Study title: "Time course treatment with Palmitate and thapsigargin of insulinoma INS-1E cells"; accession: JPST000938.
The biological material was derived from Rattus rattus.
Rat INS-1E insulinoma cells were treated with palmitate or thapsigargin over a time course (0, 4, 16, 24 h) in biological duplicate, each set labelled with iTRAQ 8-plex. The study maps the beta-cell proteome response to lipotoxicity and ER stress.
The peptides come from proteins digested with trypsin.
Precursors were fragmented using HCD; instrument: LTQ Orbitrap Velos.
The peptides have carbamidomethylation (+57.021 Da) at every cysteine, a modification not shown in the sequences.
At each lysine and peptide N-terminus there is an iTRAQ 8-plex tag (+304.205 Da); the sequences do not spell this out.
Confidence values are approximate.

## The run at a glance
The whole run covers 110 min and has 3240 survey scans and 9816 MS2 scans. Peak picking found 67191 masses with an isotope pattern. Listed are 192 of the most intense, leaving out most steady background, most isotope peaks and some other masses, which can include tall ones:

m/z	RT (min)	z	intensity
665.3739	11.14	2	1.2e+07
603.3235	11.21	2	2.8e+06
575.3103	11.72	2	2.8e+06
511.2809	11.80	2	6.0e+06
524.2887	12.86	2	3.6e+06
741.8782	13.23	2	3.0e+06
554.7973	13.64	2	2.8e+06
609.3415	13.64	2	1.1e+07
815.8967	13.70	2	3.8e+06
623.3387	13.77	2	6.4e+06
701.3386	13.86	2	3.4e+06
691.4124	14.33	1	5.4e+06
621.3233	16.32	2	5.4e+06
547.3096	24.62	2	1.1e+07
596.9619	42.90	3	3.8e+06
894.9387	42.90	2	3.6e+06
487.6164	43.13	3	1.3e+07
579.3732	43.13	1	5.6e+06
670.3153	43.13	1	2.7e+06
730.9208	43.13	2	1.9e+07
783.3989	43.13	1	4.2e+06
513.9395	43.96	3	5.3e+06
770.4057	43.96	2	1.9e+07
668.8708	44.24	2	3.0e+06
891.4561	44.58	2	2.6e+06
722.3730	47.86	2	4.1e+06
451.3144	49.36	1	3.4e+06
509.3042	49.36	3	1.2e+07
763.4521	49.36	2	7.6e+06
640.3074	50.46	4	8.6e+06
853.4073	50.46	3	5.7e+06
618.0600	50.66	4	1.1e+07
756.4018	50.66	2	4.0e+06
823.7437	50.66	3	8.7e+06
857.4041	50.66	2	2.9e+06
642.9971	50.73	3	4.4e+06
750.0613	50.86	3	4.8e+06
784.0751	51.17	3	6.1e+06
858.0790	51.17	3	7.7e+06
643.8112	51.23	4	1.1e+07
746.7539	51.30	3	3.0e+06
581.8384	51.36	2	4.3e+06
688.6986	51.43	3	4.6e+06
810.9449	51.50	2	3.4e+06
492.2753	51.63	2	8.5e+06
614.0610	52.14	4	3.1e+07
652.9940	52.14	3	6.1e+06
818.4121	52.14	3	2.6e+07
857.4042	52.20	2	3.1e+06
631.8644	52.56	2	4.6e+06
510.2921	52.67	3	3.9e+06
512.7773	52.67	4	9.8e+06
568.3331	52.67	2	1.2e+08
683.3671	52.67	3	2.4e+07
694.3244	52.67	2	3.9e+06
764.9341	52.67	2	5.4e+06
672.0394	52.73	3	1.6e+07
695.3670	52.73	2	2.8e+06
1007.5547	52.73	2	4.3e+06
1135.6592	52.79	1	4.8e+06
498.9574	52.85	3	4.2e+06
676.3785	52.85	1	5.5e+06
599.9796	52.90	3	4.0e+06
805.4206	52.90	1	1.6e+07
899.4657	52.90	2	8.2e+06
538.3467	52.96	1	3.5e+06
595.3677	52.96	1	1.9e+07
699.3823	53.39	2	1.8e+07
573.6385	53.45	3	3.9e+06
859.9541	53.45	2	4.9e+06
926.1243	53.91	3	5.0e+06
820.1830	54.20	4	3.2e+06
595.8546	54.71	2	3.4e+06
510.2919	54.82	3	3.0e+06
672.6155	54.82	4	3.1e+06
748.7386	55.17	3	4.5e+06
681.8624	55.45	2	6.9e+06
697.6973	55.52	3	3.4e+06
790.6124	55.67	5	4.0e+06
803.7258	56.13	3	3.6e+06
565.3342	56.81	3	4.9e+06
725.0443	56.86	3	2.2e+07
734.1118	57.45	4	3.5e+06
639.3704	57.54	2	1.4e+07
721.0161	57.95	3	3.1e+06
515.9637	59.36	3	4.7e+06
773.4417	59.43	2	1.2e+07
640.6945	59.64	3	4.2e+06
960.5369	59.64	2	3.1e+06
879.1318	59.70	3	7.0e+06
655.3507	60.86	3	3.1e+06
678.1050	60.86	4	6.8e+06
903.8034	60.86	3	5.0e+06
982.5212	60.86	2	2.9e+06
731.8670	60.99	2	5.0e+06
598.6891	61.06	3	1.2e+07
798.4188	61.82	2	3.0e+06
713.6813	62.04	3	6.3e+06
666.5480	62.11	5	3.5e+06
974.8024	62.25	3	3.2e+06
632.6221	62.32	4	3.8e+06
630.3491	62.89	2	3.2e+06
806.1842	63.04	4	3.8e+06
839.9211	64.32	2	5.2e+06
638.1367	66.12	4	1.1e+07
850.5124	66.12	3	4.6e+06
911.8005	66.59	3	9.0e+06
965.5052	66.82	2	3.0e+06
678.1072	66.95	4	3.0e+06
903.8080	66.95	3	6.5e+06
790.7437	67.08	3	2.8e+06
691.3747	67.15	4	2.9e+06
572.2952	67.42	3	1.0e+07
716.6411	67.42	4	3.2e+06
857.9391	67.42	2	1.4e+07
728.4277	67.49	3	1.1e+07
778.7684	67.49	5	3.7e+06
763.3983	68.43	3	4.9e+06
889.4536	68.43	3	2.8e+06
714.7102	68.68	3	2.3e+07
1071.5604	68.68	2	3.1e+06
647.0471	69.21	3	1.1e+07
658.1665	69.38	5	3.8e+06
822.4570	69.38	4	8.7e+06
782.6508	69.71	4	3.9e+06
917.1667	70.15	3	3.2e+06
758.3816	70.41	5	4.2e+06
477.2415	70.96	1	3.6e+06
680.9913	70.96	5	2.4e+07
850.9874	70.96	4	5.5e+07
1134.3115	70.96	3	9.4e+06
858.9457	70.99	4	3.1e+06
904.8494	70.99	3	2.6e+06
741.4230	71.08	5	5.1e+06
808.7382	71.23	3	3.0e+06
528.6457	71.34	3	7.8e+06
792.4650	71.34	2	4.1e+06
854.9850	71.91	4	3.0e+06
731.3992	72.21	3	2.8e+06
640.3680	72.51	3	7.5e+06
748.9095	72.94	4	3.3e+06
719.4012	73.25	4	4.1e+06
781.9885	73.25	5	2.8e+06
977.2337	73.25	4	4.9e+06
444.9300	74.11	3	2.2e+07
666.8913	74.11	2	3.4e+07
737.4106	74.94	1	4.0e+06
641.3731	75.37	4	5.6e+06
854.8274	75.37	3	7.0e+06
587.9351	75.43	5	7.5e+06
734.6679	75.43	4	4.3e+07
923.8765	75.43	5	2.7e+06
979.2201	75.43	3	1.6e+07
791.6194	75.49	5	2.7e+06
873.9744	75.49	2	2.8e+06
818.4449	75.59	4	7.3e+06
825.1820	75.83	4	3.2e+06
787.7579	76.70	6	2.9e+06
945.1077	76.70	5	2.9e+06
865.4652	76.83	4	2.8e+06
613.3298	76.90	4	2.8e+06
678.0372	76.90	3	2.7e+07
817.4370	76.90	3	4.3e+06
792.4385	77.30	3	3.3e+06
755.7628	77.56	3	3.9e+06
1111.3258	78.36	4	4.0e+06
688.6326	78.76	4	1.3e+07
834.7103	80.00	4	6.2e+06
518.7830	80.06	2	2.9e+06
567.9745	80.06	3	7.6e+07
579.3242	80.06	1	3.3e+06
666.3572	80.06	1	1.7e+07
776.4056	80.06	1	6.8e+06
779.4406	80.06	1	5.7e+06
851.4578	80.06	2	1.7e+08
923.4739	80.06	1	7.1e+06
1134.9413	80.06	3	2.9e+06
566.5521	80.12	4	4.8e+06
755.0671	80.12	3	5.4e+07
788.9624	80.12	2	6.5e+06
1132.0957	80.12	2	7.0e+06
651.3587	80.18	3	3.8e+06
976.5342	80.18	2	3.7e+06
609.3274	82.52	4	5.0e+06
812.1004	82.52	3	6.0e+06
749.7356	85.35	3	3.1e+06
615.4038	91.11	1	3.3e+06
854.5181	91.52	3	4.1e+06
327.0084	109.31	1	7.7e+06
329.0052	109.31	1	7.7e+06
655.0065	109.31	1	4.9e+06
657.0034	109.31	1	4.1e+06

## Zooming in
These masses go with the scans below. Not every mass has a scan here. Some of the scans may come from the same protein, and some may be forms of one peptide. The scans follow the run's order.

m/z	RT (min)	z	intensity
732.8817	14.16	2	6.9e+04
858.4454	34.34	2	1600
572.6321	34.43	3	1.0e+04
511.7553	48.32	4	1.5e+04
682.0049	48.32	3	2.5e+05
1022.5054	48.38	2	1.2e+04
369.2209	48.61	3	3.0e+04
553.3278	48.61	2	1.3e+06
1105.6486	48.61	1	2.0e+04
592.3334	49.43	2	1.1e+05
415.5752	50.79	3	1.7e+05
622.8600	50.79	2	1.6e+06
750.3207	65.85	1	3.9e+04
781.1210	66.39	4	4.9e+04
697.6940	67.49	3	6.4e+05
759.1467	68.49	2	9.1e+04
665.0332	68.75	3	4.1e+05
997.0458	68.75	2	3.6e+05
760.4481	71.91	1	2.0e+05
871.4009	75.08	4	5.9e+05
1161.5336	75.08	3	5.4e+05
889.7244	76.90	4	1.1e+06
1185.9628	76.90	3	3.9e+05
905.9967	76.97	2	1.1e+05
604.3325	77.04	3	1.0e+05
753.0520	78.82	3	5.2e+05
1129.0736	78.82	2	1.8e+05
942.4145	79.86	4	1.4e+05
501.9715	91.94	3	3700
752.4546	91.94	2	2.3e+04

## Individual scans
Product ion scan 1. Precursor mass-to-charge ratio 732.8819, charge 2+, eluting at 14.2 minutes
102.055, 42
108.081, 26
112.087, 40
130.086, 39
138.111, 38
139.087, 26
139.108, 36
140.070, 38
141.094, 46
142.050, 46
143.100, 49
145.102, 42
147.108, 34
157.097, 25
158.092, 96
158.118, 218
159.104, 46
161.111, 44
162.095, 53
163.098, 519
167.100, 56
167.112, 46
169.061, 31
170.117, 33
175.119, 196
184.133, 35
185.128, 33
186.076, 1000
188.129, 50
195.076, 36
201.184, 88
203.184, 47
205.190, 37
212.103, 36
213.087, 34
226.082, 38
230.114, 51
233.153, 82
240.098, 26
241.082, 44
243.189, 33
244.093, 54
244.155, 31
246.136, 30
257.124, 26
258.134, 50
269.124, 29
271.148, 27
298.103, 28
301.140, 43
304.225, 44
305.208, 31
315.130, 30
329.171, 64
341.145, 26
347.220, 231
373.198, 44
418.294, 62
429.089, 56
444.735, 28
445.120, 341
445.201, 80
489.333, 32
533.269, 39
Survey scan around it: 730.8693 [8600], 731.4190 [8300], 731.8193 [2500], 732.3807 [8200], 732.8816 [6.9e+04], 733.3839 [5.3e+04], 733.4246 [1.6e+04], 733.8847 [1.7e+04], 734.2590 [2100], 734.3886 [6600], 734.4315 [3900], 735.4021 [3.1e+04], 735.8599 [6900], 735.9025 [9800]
Marked peaks: {"102.055": "E immonium", "112.087": "R-NH3 immonium", "158.092": "y1-NH3", "175.119": "y1", "305.208": "cleaved tag", "418.294": "b1", "489.333": "b2", "533.269": "y4"}
Sequence: IAANEETQER, very likely, 90%
Source protein: Nuclear autoantigenic sperm protein (Nasp, Q66HD3, Rattus norvegicus)

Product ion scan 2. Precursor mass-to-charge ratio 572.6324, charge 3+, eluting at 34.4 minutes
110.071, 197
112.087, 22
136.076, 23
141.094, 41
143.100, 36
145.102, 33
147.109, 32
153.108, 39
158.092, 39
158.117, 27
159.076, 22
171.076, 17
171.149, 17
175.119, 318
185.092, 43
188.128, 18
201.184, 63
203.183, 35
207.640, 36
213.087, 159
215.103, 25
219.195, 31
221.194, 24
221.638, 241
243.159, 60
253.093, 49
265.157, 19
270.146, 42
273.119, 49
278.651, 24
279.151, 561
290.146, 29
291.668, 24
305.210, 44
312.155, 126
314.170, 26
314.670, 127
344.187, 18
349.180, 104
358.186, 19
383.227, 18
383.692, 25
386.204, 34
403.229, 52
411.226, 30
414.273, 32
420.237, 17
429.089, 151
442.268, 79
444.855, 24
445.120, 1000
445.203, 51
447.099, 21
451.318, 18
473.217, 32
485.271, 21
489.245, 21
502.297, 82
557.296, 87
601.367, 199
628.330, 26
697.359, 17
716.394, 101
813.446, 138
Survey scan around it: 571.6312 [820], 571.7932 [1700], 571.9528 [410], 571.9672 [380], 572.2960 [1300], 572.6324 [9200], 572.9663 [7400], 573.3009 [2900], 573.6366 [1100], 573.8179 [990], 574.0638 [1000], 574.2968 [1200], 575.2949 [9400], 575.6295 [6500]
Marked peaks: {"110.071": "H immonium", "112.087": "R-NH3 immonium", "158.092": "y1-NH3", "159.076": "AS internal", "175.119": "y1", "185.092": "PD-CO internal", "213.087": "PD internal", "215.103": "DV internal", "221.638": "b1^2", "270.146": "b2-H2O^2", "273.119": "y2-NH3", "279.151": "b2^2", "290.146": "y2", "305.210": "cleaved tag", "312.155": "PDV internal", "314.170": "DVV internal", "314.670": "b3^2", "349.180": "b4-H2O^2", "358.186": "b4^2", "386.204": "y3-NH3", "403.229": "y3", "411.226": "PDVV internal", "414.273": "a1", "442.268": "b1", "485.271": "y4-NH3", "502.297": "y4", "557.296": "b2", "601.367": "y5", "628.330": "b3", "697.359": "b4-H2O", "716.394": "y6", "813.446": "y7"}
Sequence: HDASSTPDVVLDR, near certain, 99%
Source protein: Bifunctional peptidase and arginyl-hydroxylase JMJD5 (Kdm8, Q497B8, Rattus norvegicus)

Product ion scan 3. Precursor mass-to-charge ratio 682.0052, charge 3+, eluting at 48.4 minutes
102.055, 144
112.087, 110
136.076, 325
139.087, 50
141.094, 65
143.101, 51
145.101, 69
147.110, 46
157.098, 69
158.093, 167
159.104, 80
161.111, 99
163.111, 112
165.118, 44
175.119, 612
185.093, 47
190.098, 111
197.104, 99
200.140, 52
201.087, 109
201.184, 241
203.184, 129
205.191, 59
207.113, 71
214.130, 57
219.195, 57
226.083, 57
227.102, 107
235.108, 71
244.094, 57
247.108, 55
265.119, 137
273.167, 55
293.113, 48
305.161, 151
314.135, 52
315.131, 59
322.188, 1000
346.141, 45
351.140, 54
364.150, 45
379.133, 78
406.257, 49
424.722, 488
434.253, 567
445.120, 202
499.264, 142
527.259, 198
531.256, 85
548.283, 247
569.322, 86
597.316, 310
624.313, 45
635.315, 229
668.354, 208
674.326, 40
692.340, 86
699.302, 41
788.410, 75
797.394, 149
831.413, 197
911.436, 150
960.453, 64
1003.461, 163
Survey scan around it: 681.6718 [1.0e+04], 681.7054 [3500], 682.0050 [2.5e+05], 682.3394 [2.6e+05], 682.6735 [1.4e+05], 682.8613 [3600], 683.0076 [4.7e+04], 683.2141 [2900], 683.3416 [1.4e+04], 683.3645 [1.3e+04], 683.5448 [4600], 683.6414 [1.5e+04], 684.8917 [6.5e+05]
Marked peaks: {"102.055": "E immonium", "112.087": "R-NH3 immonium", "136.076": "Y immonium", "157.098": "SP-CO internal", "158.093": "y1-NH3", "175.119": "y1", "185.093": "SP internal", "201.087": "AE internal", "207.113": "YA-CO internal", "214.130": "GR internal", "226.083": "EN-H2O internal", "227.102": "PE internal", "235.108": "YA internal", "244.094": "EN internal", "305.161": "y2-NH3", "314.135": "SPE internal", "315.131": "AEN internal", "322.188": "y2", "346.141": "YAE-H2O internal", "364.150": "YAE internal", "406.257": "a1", "424.722": "y7^2", "434.253": "b1", "531.256": "y4-NH3", "548.283": "y4", "569.322": "a2", "597.316": "b2", "624.313": "y11^2", "635.315": "y5", "668.354": "b3", "797.394": "b4", "831.413": "y7-NH3", "911.436": "b5", "1003.461": "y9-NH3"}
Sequence: EYAENIGDGRSPEFR, near certain, 99%
Source protein: Beta-catenin-like protein 1 (Ctnnbl1, Q4V8K2, Rattus norvegicus)

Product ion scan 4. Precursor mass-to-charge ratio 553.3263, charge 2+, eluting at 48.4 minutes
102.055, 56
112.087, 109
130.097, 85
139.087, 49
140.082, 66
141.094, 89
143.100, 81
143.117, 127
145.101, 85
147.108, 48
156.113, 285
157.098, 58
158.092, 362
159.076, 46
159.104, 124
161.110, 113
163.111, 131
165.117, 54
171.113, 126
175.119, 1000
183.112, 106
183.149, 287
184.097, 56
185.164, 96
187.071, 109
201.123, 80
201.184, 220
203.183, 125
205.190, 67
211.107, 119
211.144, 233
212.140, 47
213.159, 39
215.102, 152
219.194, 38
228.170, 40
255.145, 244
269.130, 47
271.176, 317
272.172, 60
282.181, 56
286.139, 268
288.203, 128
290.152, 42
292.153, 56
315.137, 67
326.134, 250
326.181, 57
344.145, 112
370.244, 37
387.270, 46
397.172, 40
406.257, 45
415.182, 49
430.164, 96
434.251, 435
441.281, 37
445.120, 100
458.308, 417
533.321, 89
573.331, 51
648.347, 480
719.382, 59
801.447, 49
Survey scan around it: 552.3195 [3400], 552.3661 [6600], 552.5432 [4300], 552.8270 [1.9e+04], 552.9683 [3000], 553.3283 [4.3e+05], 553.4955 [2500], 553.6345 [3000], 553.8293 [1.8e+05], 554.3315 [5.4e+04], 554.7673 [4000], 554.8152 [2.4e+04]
Marked peaks: {"102.055": "E immonium", "112.087": "R-NH3 immonium", "143.117": "AV-CO internal", "158.092": "y1-NH3", "159.076": "DA-CO internal", "171.113": "AV internal", "175.119": "y1", "185.164": "VL-CO internal", "187.071": "DA internal", "213.159": "VL internal", "215.102": "VD internal", "271.176": "y2-NH3", "286.139": "VDA internal", "288.203": "y2", "370.244": "y3-NH3", "387.270": "y3", "406.257": "a1", "434.251": "b1", "441.281": "y4-NH3", "458.308": "y4", "533.321": "b2", "573.331": "y5", "648.347": "b3", "719.382": "b4"}
Sequence: EVDAVLR, near certain, 99%
Source protein: Carboxymethylenebutenolidase homolog (Cmbl, Q7TP52, Rattus norvegicus)

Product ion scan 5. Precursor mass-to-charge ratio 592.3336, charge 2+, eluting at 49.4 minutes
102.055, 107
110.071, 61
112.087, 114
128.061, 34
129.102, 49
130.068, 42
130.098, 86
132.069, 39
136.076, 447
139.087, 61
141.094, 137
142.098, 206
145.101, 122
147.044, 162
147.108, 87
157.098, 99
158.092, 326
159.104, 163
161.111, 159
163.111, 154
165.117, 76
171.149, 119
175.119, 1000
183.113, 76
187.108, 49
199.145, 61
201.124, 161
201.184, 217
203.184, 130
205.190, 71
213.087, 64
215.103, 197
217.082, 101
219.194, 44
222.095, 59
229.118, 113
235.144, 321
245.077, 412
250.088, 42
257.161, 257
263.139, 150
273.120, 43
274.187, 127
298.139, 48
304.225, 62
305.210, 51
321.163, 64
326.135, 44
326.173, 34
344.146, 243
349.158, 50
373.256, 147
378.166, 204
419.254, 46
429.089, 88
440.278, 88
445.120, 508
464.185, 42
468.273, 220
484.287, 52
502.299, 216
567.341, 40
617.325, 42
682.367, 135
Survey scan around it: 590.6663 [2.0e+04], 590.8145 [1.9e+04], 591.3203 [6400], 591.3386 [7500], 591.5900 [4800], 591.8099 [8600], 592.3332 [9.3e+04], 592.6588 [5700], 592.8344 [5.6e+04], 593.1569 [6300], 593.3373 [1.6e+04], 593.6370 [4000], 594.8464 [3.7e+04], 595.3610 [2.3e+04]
Marked peaks: {"102.055": "E immonium", "112.087": "R-NH3 immonium", "136.076": "Y immonium", "158.092": "y1-NH3", "175.119": "y1", "257.161": "y2-NH3", "274.187": "y2", "305.210": "cleaved tag", "326.135": "VDE-H2O internal", "344.146": "VDE internal", "373.256": "y3", "440.278": "a1", "468.273": "b1", "484.287": "y4-H2O", "502.299": "y4", "567.341": "b2", "617.325": "y5", "682.367": "b3"}
Sequence: YVDEVVR, near certain, 99%
Source protein: Choline-phosphate cytidylyltransferase A (Pcyt1a, P19836, Rattus norvegicus)

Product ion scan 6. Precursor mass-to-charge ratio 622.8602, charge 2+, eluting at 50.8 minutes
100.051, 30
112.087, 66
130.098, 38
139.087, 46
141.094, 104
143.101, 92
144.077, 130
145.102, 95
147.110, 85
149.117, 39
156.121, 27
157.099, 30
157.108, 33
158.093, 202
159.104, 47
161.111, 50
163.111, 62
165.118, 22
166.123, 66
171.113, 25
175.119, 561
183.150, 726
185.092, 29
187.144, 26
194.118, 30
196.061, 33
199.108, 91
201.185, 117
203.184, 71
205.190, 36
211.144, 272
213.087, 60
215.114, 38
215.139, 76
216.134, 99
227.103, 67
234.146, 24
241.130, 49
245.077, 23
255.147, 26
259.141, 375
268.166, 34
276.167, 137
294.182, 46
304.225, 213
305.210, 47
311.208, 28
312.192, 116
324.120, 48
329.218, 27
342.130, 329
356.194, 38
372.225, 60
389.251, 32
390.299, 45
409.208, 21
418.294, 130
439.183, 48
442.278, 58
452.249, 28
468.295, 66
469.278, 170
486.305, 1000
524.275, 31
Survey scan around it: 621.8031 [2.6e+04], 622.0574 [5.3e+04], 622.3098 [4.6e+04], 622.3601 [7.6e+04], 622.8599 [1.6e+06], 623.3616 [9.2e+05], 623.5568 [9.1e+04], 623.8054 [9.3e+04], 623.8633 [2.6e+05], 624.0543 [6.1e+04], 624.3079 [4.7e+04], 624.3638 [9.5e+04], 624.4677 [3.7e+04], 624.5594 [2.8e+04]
Marked peaks: {"112.087": "R-NH3 immonium", "157.108": "y1-H2O", "158.093": "y1-NH3", "175.119": "y1", "183.150": "PI-CO internal", "185.092": "DP-CO internal", "187.144": "IT-CO internal", "199.108": "PE-CO internal", "211.144": "PI internal", "213.087": "DP internal", "215.139": "IT internal", "227.103": "PE internal", "245.077": "ED internal", "259.141": "y2-NH3", "276.167": "y2", "294.182": "PIT-H2O internal", "305.210": "cleaved tag", "312.192": "PIT internal", "324.120": "PED-H2O internal", "342.130": "PED internal", "372.225": "y3-NH3", "389.251": "y3", "390.299": "a1", "418.294": "b1", "439.183": "PEDP internal", "468.295": "y4-H2O", "469.278": "y4-NH3", "486.305": "y4"}
Sequence: LPEDPITR, near certain, 99%
Source protein: Large ribosomal subunit protein bL9m (Mrpl9, Q641X9, Rattus norvegicus)

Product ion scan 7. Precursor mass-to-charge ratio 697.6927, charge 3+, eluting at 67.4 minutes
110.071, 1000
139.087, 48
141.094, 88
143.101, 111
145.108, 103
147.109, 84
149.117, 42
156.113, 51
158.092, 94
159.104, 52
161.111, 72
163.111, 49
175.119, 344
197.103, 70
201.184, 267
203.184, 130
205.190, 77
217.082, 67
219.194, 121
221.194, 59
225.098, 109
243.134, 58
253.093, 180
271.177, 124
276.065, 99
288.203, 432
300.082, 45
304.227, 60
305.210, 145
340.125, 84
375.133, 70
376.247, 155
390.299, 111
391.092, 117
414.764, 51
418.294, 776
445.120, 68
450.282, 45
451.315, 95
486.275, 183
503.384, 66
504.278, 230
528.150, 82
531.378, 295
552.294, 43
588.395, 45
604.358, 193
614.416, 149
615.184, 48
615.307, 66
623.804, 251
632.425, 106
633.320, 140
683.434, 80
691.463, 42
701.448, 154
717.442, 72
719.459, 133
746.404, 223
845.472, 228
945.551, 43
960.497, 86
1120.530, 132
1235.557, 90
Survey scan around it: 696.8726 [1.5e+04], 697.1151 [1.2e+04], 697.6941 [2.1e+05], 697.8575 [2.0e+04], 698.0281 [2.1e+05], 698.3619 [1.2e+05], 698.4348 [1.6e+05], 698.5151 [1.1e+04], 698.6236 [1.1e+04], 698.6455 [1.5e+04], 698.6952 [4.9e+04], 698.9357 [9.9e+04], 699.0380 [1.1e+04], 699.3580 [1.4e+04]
Marked peaks: {"110.071": "H immonium", "158.092": "y1-NH3", "175.119": "y1", "197.103": "SH-CO internal", "217.082": "ES internal", "225.098": "SH internal", "243.134": "LE internal", "253.093": "HD internal", "271.177": "y2-NH3", "276.065": "DC internal", "288.203": "y2", "305.210": "cleaved tag", "340.125": "SHD internal", "375.133": "CDV internal", "390.299": "a1", "391.092": "DCD internal", "418.294": "b1", "486.275": "b6^2", "503.384": "a2", "504.278": "y4", "528.150": "HDCD internal", "531.378": "b2", "614.416": "b3-H2O", "615.307": "y5-H2O", "623.804": "b8^2", "632.425": "b3", "633.320": "y5", "691.463": "a4", "701.448": "b4-H2O", "719.459": "b4", "746.404": "y6", "845.472": "y7", "960.497": "y8", "1120.530": "y9", "1235.557": "y10"}
Sequence: LLTSHDCDVLESELR, near certain, 99%
Source protein: Ring finger protein 213 (Rnf213, A0A8I6AKP6, Rattus norvegicus)

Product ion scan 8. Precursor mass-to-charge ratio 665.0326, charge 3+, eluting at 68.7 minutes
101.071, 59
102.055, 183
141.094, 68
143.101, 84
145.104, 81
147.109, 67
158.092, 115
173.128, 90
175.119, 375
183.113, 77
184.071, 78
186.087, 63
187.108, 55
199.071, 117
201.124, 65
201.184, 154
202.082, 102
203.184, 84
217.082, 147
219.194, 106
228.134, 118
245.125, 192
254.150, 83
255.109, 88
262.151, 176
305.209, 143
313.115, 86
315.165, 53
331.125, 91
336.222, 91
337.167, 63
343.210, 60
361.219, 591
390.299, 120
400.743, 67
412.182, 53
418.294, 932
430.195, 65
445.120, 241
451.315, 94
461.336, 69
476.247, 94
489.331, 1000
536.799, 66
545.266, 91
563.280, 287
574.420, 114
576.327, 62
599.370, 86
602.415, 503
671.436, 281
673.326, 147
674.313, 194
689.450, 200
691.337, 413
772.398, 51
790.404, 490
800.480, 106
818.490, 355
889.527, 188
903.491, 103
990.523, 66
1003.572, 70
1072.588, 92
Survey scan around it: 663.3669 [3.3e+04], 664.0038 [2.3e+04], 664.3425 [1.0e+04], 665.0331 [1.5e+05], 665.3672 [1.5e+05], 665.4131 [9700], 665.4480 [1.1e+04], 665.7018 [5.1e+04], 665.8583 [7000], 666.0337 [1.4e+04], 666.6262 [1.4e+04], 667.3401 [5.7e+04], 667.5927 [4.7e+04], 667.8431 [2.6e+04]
Marked peaks: {"101.071": "Q immonium", "102.055": "E immonium", "158.092": "y1-NH3", "173.128": "LS-CO internal", "175.119": "y1", "183.113": "LS-H2O internal", "184.071": "NS-H2O internal", "186.087": "AN internal", "187.108": "VS internal", "199.071": "SE-H2O internal", "201.124": "LS internal", "202.082": "NS internal", "217.082": "SE internal", "228.134": "VQ internal", "245.125": "y2-NH3", "262.151": "y2", "305.209": "cleaved tag", "313.115": "QSD-H2O internal", "315.165": "NSL internal", "331.125": "QSD internal", "337.167": "y6-H2O^2", "343.210": "y3-H2O", "361.219": "y3", "390.299": "a1", "418.294": "b1", "430.195": "VQSD internal", "461.336": "a2", "476.247": "y4", "489.331": "b2", "545.266": "y5-H2O", "563.280": "y5", "574.420": "a3", "602.415": "b3", "671.436": "b4-H2O", "673.326": "y6-H2O", "674.313": "y6-NH3", "689.450": "b4", "691.337": "y6", "772.398": "y7-H2O", "790.404": "y7", "800.480": "b5-H2O", "818.490": "b5", "889.527": "b6", "903.491": "y8", "990.523": "y9", "1003.572": "b7", "1072.588": "b8-H2O"}
Sequence: LALSEANSLVQSDVSR, near certain, 99%
Source protein: Uncharacterized protein RGD1309188_predicted (Timm29, A6JNT6, Rattus norvegicus)

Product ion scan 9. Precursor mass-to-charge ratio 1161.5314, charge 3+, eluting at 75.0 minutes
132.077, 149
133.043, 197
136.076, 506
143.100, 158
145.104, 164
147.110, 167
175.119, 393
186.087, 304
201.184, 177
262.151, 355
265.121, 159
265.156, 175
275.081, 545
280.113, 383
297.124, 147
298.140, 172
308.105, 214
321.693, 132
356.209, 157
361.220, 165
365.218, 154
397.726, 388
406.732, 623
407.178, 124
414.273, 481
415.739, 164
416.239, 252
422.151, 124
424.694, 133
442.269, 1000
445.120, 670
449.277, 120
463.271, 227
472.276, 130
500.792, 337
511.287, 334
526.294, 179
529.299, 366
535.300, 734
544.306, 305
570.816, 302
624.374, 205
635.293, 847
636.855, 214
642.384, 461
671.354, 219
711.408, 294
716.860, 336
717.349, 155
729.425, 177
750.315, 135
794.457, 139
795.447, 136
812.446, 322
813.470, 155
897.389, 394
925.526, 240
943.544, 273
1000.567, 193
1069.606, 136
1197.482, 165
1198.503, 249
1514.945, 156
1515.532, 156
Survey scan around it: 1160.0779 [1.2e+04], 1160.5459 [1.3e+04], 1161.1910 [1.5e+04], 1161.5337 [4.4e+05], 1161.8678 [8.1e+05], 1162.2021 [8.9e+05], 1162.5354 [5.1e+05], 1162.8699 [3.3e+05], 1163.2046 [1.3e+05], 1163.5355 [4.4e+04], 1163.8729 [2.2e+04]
Marked peaks: {"133.043": "C(cam) immonium", "136.076": "Y immonium", "175.119": "y1", "186.087": "AN internal", "262.151": "y2", "265.156": "b2^2", "275.081": "NC internal", "280.113": "CF-CO internal", "308.105": "CF internal", "321.693": "b3^2", "356.209": "b4-H2O^2", "361.220": "y3", "365.218": "b4^2", "406.732": "b5-H2O^2", "407.178": "CFV internal", "414.273": "a1", "415.739": "b5^2", "422.151": "NCF internal", "442.269": "b1", "463.271": "b6-H2O^2", "472.276": "b6^2", "500.792": "b7^2", "511.287": "b2-H2O", "529.299": "b2", "535.300": "b8-H2O^2", "544.306": "b8^2", "570.816": "b9-H2O^2", "624.374": "b3-H2O", "635.293": "y5", "636.855": "b10^2", "642.384": "b3", "711.408": "b4-H2O", "716.860": "b11^2", "729.425": "b4", "750.315": "y6", "812.446": "b5-H2O", "897.389": "y7", "925.526": "b6-H2O", "943.544": "b6", "1000.567": "b7", "1069.606": "b8-H2O", "1197.482": "y10", "1198.503": "y20^2"}
Sequence: HSLSTLGSANCFVDSLYEGQDFDCNVSR, near certain, 99%
Source protein: Heat shock 70 kDa protein 14 (Hspa14, Q6AYB4, Rattus norvegicus)

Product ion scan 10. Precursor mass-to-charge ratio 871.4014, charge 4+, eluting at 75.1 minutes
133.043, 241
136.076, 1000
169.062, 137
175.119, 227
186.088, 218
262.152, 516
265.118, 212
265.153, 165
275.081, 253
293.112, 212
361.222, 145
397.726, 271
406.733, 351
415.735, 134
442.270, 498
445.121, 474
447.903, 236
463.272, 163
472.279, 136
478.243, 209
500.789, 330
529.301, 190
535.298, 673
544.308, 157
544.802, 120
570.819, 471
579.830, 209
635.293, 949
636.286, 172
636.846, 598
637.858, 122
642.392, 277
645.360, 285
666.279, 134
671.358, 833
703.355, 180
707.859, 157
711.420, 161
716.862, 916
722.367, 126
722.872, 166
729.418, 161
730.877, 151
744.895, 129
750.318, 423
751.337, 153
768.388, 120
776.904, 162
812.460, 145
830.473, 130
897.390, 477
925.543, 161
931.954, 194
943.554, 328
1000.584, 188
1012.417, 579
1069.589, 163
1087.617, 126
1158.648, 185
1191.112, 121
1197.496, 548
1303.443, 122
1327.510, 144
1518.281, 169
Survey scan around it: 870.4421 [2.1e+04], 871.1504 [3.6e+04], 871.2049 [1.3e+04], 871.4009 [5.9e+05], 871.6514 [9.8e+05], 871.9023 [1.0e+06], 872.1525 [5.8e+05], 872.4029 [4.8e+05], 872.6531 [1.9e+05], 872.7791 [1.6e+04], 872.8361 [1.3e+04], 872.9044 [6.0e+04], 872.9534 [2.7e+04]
The same neutral mass as scan 9, at another charge and at about the same time. Shared peaks include scan 9's b11^2, y1, y2, y3, y5, y6, y7 and y10.
Marked peaks: {"133.043": "C(cam) immonium", "136.076": "Y immonium", "175.119": "y1", "186.088": "AN internal", "262.152": "y2", "265.118": "YE-CO internal", "265.153": "b2^2", "275.081": "NC internal", "293.112": "YE internal", "361.222": "y3", "406.733": "b5-H2O^2", "415.735": "b5^2", "442.270": "b1", "463.272": "b6-H2O^2", "472.279": "b6^2", "500.789": "b7^2", "529.301": "b2", "535.298": "b8-H2O^2", "544.308": "b8^2", "544.802": "b8^2 M+1", "570.819": "b9-H2O^2", "579.830": "b9^2", "635.293": "y5", "636.286": "y5 M+1", "636.846": "b10^2", "642.392": "b3", "707.859": "b11-H2O^2", "711.420": "b4-H2O", "716.862": "b11^2", "729.418": "b4", "750.318": "y6", "812.460": "b5-H2O", "830.473": "b5", "897.390": "y7", "925.543": "b6-H2O", "931.954": "b15-H2O^2", "943.554": "b6", "1000.584": "b7", "1012.417": "y8", "1069.589": "b8-H2O", "1087.617": "b8", "1158.648": "b9", "1197.496": "y10"}
Sequence: HSLSTLGSANCFVDSLYEGQDFDCNVSR, near certain, 99%
Source protein: Heat shock 70 kDa protein 14 (Hspa14, Q6AYB4, Rattus norvegicus)

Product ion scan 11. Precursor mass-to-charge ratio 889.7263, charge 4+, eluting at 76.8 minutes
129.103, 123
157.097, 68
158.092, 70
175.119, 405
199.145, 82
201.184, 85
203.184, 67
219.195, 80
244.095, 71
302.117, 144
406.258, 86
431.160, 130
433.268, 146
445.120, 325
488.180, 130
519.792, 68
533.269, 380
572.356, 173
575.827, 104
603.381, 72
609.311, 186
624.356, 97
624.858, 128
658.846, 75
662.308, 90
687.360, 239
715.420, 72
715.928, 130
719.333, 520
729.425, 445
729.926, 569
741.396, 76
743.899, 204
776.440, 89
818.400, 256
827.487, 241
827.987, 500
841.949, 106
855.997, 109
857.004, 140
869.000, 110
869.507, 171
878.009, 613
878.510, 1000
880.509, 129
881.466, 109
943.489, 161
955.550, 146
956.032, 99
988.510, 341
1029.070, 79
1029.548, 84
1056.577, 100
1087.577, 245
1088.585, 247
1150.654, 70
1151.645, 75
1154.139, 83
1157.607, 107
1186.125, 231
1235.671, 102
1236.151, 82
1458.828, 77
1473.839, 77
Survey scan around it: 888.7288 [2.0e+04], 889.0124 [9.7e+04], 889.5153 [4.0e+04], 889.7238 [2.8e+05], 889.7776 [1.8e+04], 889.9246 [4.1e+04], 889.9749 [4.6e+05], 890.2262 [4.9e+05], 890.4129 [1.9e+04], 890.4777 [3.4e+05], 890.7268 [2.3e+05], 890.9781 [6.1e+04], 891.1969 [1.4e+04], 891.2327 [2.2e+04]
Marked peaks: {"158.092": "y1-NH3", "175.119": "y1", "244.095": "GEG internal", "302.117": "PGM(+15.99) internal", "431.160": "PGM(+15.99)E internal", "433.268": "b1", "488.180": "PGM(+15.99)EG internal", "533.269": "y5", "575.827": "b7^2", "603.381": "b3", "624.356": "b8^2", "624.858": "b8^2 M+1", "662.308": "y6", "719.333": "y7", "729.425": "b10^2", "729.926": "b10^2 M+1", "818.400": "y8", "827.487": "b12^2", "869.000": "b13-H2O^2", "869.507": "b13-H2O^2 M+1", "878.009": "b13^2", "878.510": "b13^2 M+1", "881.466": "b5", "988.510": "y10", "1087.577": "y11", "1088.585": "y11 M+1", "1150.654": "b7", "1151.645": "b7 M+1"}
Sequence: QGLYDRLPPLPVTPGM(+15.99)EGAGVVVAVGEGVSDR, very likely, 90%
Source protein: Synaptic vesicle membrane protein VAT-1 homolog (Vat1, Q3MIE4, Rattus norvegicus)

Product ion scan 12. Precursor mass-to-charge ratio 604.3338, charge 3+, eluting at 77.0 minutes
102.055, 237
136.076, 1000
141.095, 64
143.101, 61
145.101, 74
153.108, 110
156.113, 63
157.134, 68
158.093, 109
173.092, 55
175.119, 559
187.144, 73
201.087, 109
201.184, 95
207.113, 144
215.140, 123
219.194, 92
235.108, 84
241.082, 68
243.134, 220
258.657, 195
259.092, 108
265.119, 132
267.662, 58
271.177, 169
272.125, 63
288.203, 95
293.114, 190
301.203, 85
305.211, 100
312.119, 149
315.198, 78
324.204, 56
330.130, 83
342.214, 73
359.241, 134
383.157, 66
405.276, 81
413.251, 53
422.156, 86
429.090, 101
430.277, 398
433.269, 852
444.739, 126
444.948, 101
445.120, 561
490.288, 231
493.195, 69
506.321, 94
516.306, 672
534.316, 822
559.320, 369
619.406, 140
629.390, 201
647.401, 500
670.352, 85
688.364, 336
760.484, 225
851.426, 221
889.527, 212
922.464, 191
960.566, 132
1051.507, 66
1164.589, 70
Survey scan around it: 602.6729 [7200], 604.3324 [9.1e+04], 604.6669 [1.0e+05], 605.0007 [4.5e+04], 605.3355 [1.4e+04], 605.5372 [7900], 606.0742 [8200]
Marked peaks: {"102.055": "E immonium", "136.076": "Y immonium", "158.093": "y1-NH3", "173.092": "EA-CO internal", "175.119": "y1", "187.144": "TI-CO internal", "201.087": "EA internal", "207.113": "AY-CO internal", "215.140": "TI internal", "235.108": "AY internal", "241.082": "EE-H2O internal", "243.134": "LE internal", "259.092": "EE internal", "265.119": "YE-CO internal", "271.177": "y2-NH3", "272.125": "EAA internal", "288.203": "y2", "293.114": "YE internal", "305.211": "cleaved tag", "312.119": "EEA-H2O internal", "330.130": "EEA internal", "342.214": "y3-NH3", "359.241": "y3", "405.276": "a1", "413.251": "y4-NH3", "422.156": "YEE internal", "430.277": "y4", "433.269": "b1", "493.195": "EAYE internal", "506.321": "a2", "516.306": "b2-H2O", "534.316": "b2", "559.320": "y5", "619.406": "a3", "629.390": "b3-H2O", "647.401": "b3", "670.352": "y6-H2O", "688.364": "y6", "760.484": "b4", "851.426": "y7", "889.527": "b5", "922.464": "y8", "960.566": "b6", "1051.507": "y9", "1164.589": "y10"}
Sequence: QTILEAYEEAALR, near certain, 99%
Source protein: Zinc finger translocation associated (Zfta, F1LWF3, Rattus norvegicus)

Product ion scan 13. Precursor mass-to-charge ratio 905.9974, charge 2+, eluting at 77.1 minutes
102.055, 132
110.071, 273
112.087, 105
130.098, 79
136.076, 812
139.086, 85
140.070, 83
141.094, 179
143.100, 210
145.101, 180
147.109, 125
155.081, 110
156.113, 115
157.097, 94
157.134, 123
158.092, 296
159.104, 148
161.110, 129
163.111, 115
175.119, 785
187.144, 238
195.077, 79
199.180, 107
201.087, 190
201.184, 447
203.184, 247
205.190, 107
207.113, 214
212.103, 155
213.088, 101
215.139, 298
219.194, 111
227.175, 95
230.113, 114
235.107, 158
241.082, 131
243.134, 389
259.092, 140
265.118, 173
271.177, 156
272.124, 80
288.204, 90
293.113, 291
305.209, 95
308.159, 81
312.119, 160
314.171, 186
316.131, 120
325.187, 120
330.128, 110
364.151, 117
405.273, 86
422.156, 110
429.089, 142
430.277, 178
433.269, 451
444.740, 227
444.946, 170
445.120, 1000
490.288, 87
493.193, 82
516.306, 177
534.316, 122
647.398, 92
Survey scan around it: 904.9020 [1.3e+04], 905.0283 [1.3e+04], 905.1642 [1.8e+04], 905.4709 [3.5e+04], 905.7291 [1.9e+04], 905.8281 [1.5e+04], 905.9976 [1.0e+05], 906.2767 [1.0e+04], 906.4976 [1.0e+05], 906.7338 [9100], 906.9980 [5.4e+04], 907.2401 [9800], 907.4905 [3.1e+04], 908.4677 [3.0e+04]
Same neutral mass as scan 12, at another charge and at about the same time. Shared peaks include that scan's b1, b2, b3, y1, y2 and y4.
Marked peaks: {"102.055": "E immonium", "112.087": "R-NH3 immonium", "136.076": "Y immonium", "158.092": "y1-NH3", "175.119": "y1", "271.177": "y2-NH3", "272.124": "EAA internal", "288.204": "y2", "305.209": "cleaved tag", "312.119": "EEA-H2O internal", "314.171": "LEA internal", "330.128": "EEA internal", "364.151": "EAY internal", "405.273": "a1", "422.156": "YEE internal", "430.277": "y4", "433.269": "b1", "493.193": "EAYE internal", "516.306": "b2-H2O", "534.316": "b2", "647.398": "b3"}
Sequence: QTILEAYEEAALR, near certain, 99%
Source protein: Zinc finger translocation associated (Zfta, F1LWF3, Rattus norvegicus)

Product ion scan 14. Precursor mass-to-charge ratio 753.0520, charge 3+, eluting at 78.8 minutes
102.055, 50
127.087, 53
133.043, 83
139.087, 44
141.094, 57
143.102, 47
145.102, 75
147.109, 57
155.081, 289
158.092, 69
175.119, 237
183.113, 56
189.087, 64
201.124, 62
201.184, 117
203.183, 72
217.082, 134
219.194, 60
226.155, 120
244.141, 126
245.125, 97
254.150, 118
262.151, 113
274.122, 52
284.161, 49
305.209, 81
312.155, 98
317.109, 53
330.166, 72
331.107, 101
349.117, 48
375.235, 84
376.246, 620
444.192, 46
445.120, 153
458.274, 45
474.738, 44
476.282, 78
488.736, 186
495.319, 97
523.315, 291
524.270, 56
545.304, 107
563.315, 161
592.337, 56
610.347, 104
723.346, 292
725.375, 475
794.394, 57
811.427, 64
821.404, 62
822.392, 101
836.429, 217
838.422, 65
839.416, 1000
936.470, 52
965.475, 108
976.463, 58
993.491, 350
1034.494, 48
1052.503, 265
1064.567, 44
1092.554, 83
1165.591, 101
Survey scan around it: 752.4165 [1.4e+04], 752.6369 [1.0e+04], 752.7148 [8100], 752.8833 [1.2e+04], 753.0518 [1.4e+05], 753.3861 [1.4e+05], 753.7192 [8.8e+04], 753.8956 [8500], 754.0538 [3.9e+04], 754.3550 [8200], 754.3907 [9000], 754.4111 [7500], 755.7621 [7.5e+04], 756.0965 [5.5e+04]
Marked peaks: {"102.055": "E immonium", "127.087": "PG-CO internal", "133.043": "C(cam) immonium", "155.081": "PG internal", "158.092": "y1-NH3", "175.119": "y1", "183.113": "LS-H2O internal", "189.087": "ST internal", "201.124": "LS internal", "217.082": "SE internal", "244.141": "y2-H2O", "245.125": "y2-NH3", "254.150": "PGV internal", "262.151": "y2", "274.122": "LC internal", "305.209": "cleaved tag", "312.155": "LSE-H2O internal", "317.109": "SDN internal", "330.166": "LSE internal", "331.107": "CST-H2O internal", "349.117": "CST internal", "375.235": "y3", "376.246": "b1", "458.274": "y4-H2O", "476.282": "y4", "495.319": "a2", "523.315": "b2", "545.304": "y5-H2O", "563.315": "y5", "592.337": "b3-H2O", "610.347": "b3", "723.346": "y6", "725.375": "b4", "811.427": "a5", "821.404": "b5-H2O", "822.392": "b5-NH3", "836.429": "y7", "839.416": "b5", "936.470": "b6", "965.475": "y8", "976.463": "b7-NH3", "993.491": "b7", "1034.494": "y9-H2O", "1052.503": "y9", "1064.567": "a8", "1092.554": "b8", "1165.591": "y10"}
Sequence: AFSDNPGVLSELCSTLSR, near certain, 99%
Source protein: Armadillo repeat-containing protein 6 (Armc6, A0A9K3Y7P0, Rattus norvegicus)

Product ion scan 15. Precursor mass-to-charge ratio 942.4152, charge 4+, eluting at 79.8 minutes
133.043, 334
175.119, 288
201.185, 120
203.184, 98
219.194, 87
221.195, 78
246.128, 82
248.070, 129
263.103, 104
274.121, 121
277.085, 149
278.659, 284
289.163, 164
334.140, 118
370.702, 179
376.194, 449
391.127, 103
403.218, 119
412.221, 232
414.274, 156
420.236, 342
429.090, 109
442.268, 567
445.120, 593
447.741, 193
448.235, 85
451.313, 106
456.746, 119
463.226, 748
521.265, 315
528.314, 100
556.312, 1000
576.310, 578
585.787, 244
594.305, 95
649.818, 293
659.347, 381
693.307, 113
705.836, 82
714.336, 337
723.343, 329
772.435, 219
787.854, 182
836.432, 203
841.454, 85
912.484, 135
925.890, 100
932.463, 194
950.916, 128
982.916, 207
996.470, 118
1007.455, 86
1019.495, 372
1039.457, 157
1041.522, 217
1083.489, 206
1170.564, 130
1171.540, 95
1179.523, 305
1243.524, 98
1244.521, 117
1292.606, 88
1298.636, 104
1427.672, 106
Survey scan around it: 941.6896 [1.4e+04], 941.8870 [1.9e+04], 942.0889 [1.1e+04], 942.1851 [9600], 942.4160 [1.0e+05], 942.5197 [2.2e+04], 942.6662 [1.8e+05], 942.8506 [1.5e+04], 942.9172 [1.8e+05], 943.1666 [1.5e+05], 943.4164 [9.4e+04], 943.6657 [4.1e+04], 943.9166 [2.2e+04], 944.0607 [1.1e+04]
Marked peaks: {"133.043": "C(cam) immonium", "175.119": "y1", "246.128": "LC-CO internal", "248.070": "CS internal", "263.103": "FD internal", "274.121": "LC internal", "278.659": "b2^2", "289.163": "y2", "334.140": "FDA internal", "370.702": "b4^2", "376.194": "y3", "412.221": "b5-H2O^2", "414.274": "a1", "442.268": "b1", "447.741": "b6-H2O^2", "448.235": "b6-NH3^2", "456.746": "b6^2", "463.226": "y4", "521.265": "b7^2", "528.314": "a2", "556.312": "b2", "576.310": "y5", "585.787": "b8^2", "649.818": "b9^2", "659.347": "y6-CH4SO", "714.336": "b10^2", "723.343": "y6", "772.435": "y7-CH4SO", "836.432": "y7", "841.454": "b5", "912.484": "b6", "925.890": "b13^2", "932.463": "y8-CH4SO", "982.916": "b14^2", "996.470": "y8", "1019.495": "y9-CH4SO", "1039.457": "b15^2", "1041.522": "b7", "1083.489": "y9", "1170.564": "b8", "1179.523": "y10-CH4SO", "1243.524": "y10", "1244.521": "y10 M+1", "1292.606": "y11-CH4SO", "1298.636": "b9", "1427.672": "b10"}
Sequence: HNPSTAEEQEM(+31.99)MENLFDALCSCLM(+15.99)LSSNR, toss-up, 45%; or HNPSTAEEQEMM(+31.99)ENLFDALCSCLM(+15.99)LSSNR, toss-up, 45%
Source protein: Beta-catenin-like protein 1 (Ctnnbl1, Q4V8K2, Rattus norvegicus)

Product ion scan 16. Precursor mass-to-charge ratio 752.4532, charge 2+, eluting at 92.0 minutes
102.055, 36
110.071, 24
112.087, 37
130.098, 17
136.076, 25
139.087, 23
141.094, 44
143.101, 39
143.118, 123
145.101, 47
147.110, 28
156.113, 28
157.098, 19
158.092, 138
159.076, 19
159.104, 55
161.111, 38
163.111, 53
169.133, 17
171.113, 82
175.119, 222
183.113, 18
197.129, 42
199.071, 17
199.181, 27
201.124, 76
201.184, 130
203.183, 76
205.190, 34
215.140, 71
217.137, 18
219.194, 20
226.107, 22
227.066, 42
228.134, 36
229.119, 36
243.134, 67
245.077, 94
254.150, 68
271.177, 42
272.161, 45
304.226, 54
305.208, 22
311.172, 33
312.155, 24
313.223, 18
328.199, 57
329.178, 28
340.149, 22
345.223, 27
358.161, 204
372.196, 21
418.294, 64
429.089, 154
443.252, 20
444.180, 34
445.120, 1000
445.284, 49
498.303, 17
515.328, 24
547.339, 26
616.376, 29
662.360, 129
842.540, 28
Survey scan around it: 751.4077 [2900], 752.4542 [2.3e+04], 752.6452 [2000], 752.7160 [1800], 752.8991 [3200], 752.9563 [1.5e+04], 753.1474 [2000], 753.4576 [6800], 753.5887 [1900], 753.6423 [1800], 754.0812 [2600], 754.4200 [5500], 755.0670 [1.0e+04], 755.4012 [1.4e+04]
Marked peaks: {"102.055": "E immonium", "112.087": "R-NH3 immonium", "158.092": "y1-NH3", "175.119": "y1", "271.177": "y2-NH3", "305.208": "cleaved tag", "328.199": "y3-NH3", "345.223": "y3", "418.294": "b1", "498.303": "y5-NH3", "515.328": "y5", "547.339": "b2", "616.376": "y6", "662.360": "b3", "842.540": "y8"}
Sequence: LEDILTGLGLR, near certain, 99%
Source protein: Haloacid dehalogenase-like hydrolase domain-containing protein 3 (Hdhd3, A6J7V3, Rattus norvegicus)

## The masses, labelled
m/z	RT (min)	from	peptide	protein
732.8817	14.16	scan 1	IAANEETQER	Nasp
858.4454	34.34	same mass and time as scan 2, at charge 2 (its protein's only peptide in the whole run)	HDASSTPDVVLDR	Kdm8 (rests on one peptide)
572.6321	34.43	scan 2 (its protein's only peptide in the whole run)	HDASSTPDVVLDR	Kdm8 (rests on one peptide)
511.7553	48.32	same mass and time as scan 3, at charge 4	EYAENIGDGRSPEFR	Ctnnbl1
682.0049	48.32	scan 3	EYAENIGDGRSPEFR	Ctnnbl1
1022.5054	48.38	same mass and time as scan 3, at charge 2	EYAENIGDGRSPEFR	Ctnnbl1
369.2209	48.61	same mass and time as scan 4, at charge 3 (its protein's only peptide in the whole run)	EVDAVLR	Cmbl (rests on one peptide)
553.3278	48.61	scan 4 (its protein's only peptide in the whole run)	EVDAVLR	Cmbl (rests on one peptide)
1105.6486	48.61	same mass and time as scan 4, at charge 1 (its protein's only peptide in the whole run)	EVDAVLR	Cmbl (rests on one peptide)
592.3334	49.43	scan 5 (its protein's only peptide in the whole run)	YVDEVVR	Pcyt1a (rests on one peptide)
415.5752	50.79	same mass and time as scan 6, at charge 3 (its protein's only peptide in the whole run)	LPEDPITR	Mrpl9 (rests on one peptide)
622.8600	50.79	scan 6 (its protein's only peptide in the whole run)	LPEDPITR	Mrpl9 (rests on one peptide)
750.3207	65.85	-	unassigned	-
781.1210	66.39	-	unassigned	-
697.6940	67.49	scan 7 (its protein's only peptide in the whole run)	LLTSHDCDVLESELR	Rnf213 (rests on one peptide)
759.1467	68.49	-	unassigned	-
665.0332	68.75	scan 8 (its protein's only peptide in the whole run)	LALSEANSLVQSDVSR	Timm29 (rests on one peptide)
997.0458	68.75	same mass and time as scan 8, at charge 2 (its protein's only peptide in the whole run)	LALSEANSLVQSDVSR	Timm29 (rests on one peptide)
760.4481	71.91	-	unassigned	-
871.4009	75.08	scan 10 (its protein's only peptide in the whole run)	HSLSTLGSANCFVDSLYEGQDFDCNVSR	Hspa14 (rests on one peptide)
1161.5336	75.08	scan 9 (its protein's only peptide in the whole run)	HSLSTLGSANCFVDSLYEGQDFDCNVSR	Hspa14 (rests on one peptide)
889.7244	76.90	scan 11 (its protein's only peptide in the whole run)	QGLYDRLPPLPVTPGM(+15.99)EGAGVVVAVGEGVSDR	Vat1 (rests on one peptide)
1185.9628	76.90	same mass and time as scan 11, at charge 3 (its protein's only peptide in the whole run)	QGLYDRLPPLPVTPGM(+15.99)EGAGVVVAVGEGVSDR	Vat1 (rests on one peptide)
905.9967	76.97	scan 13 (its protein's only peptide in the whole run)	QTILEAYEEAALR	Zfta (rests on one peptide)
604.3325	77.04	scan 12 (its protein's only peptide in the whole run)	QTILEAYEEAALR	Zfta (rests on one peptide)
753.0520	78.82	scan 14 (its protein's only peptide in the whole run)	AFSDNPGVLSELCSTLSR	Armc6 (rests on one peptide)
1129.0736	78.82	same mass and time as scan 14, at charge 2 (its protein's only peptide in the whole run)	AFSDNPGVLSELCSTLSR	Armc6 (rests on one peptide)
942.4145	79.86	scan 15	HNPSTAEEQEM(+31.99)MENLFDALCSCLM(+15.99)LSSNR (site uncertain)	Ctnnbl1
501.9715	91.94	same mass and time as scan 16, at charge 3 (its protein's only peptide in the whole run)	LEDILTGLGLR	Hdhd3 (rests on one peptide)
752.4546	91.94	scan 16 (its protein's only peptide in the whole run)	LEDILTGLGLR	Hdhd3 (rests on one peptide)

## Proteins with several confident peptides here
- Scans 3 and 15: 2 peptides of Beta-catenin-like protein 1 (Ctnnbl1, Q4V8K2, Rattus norvegicus). These scans cover residues 299-327 and 535-549 of its 563 residues.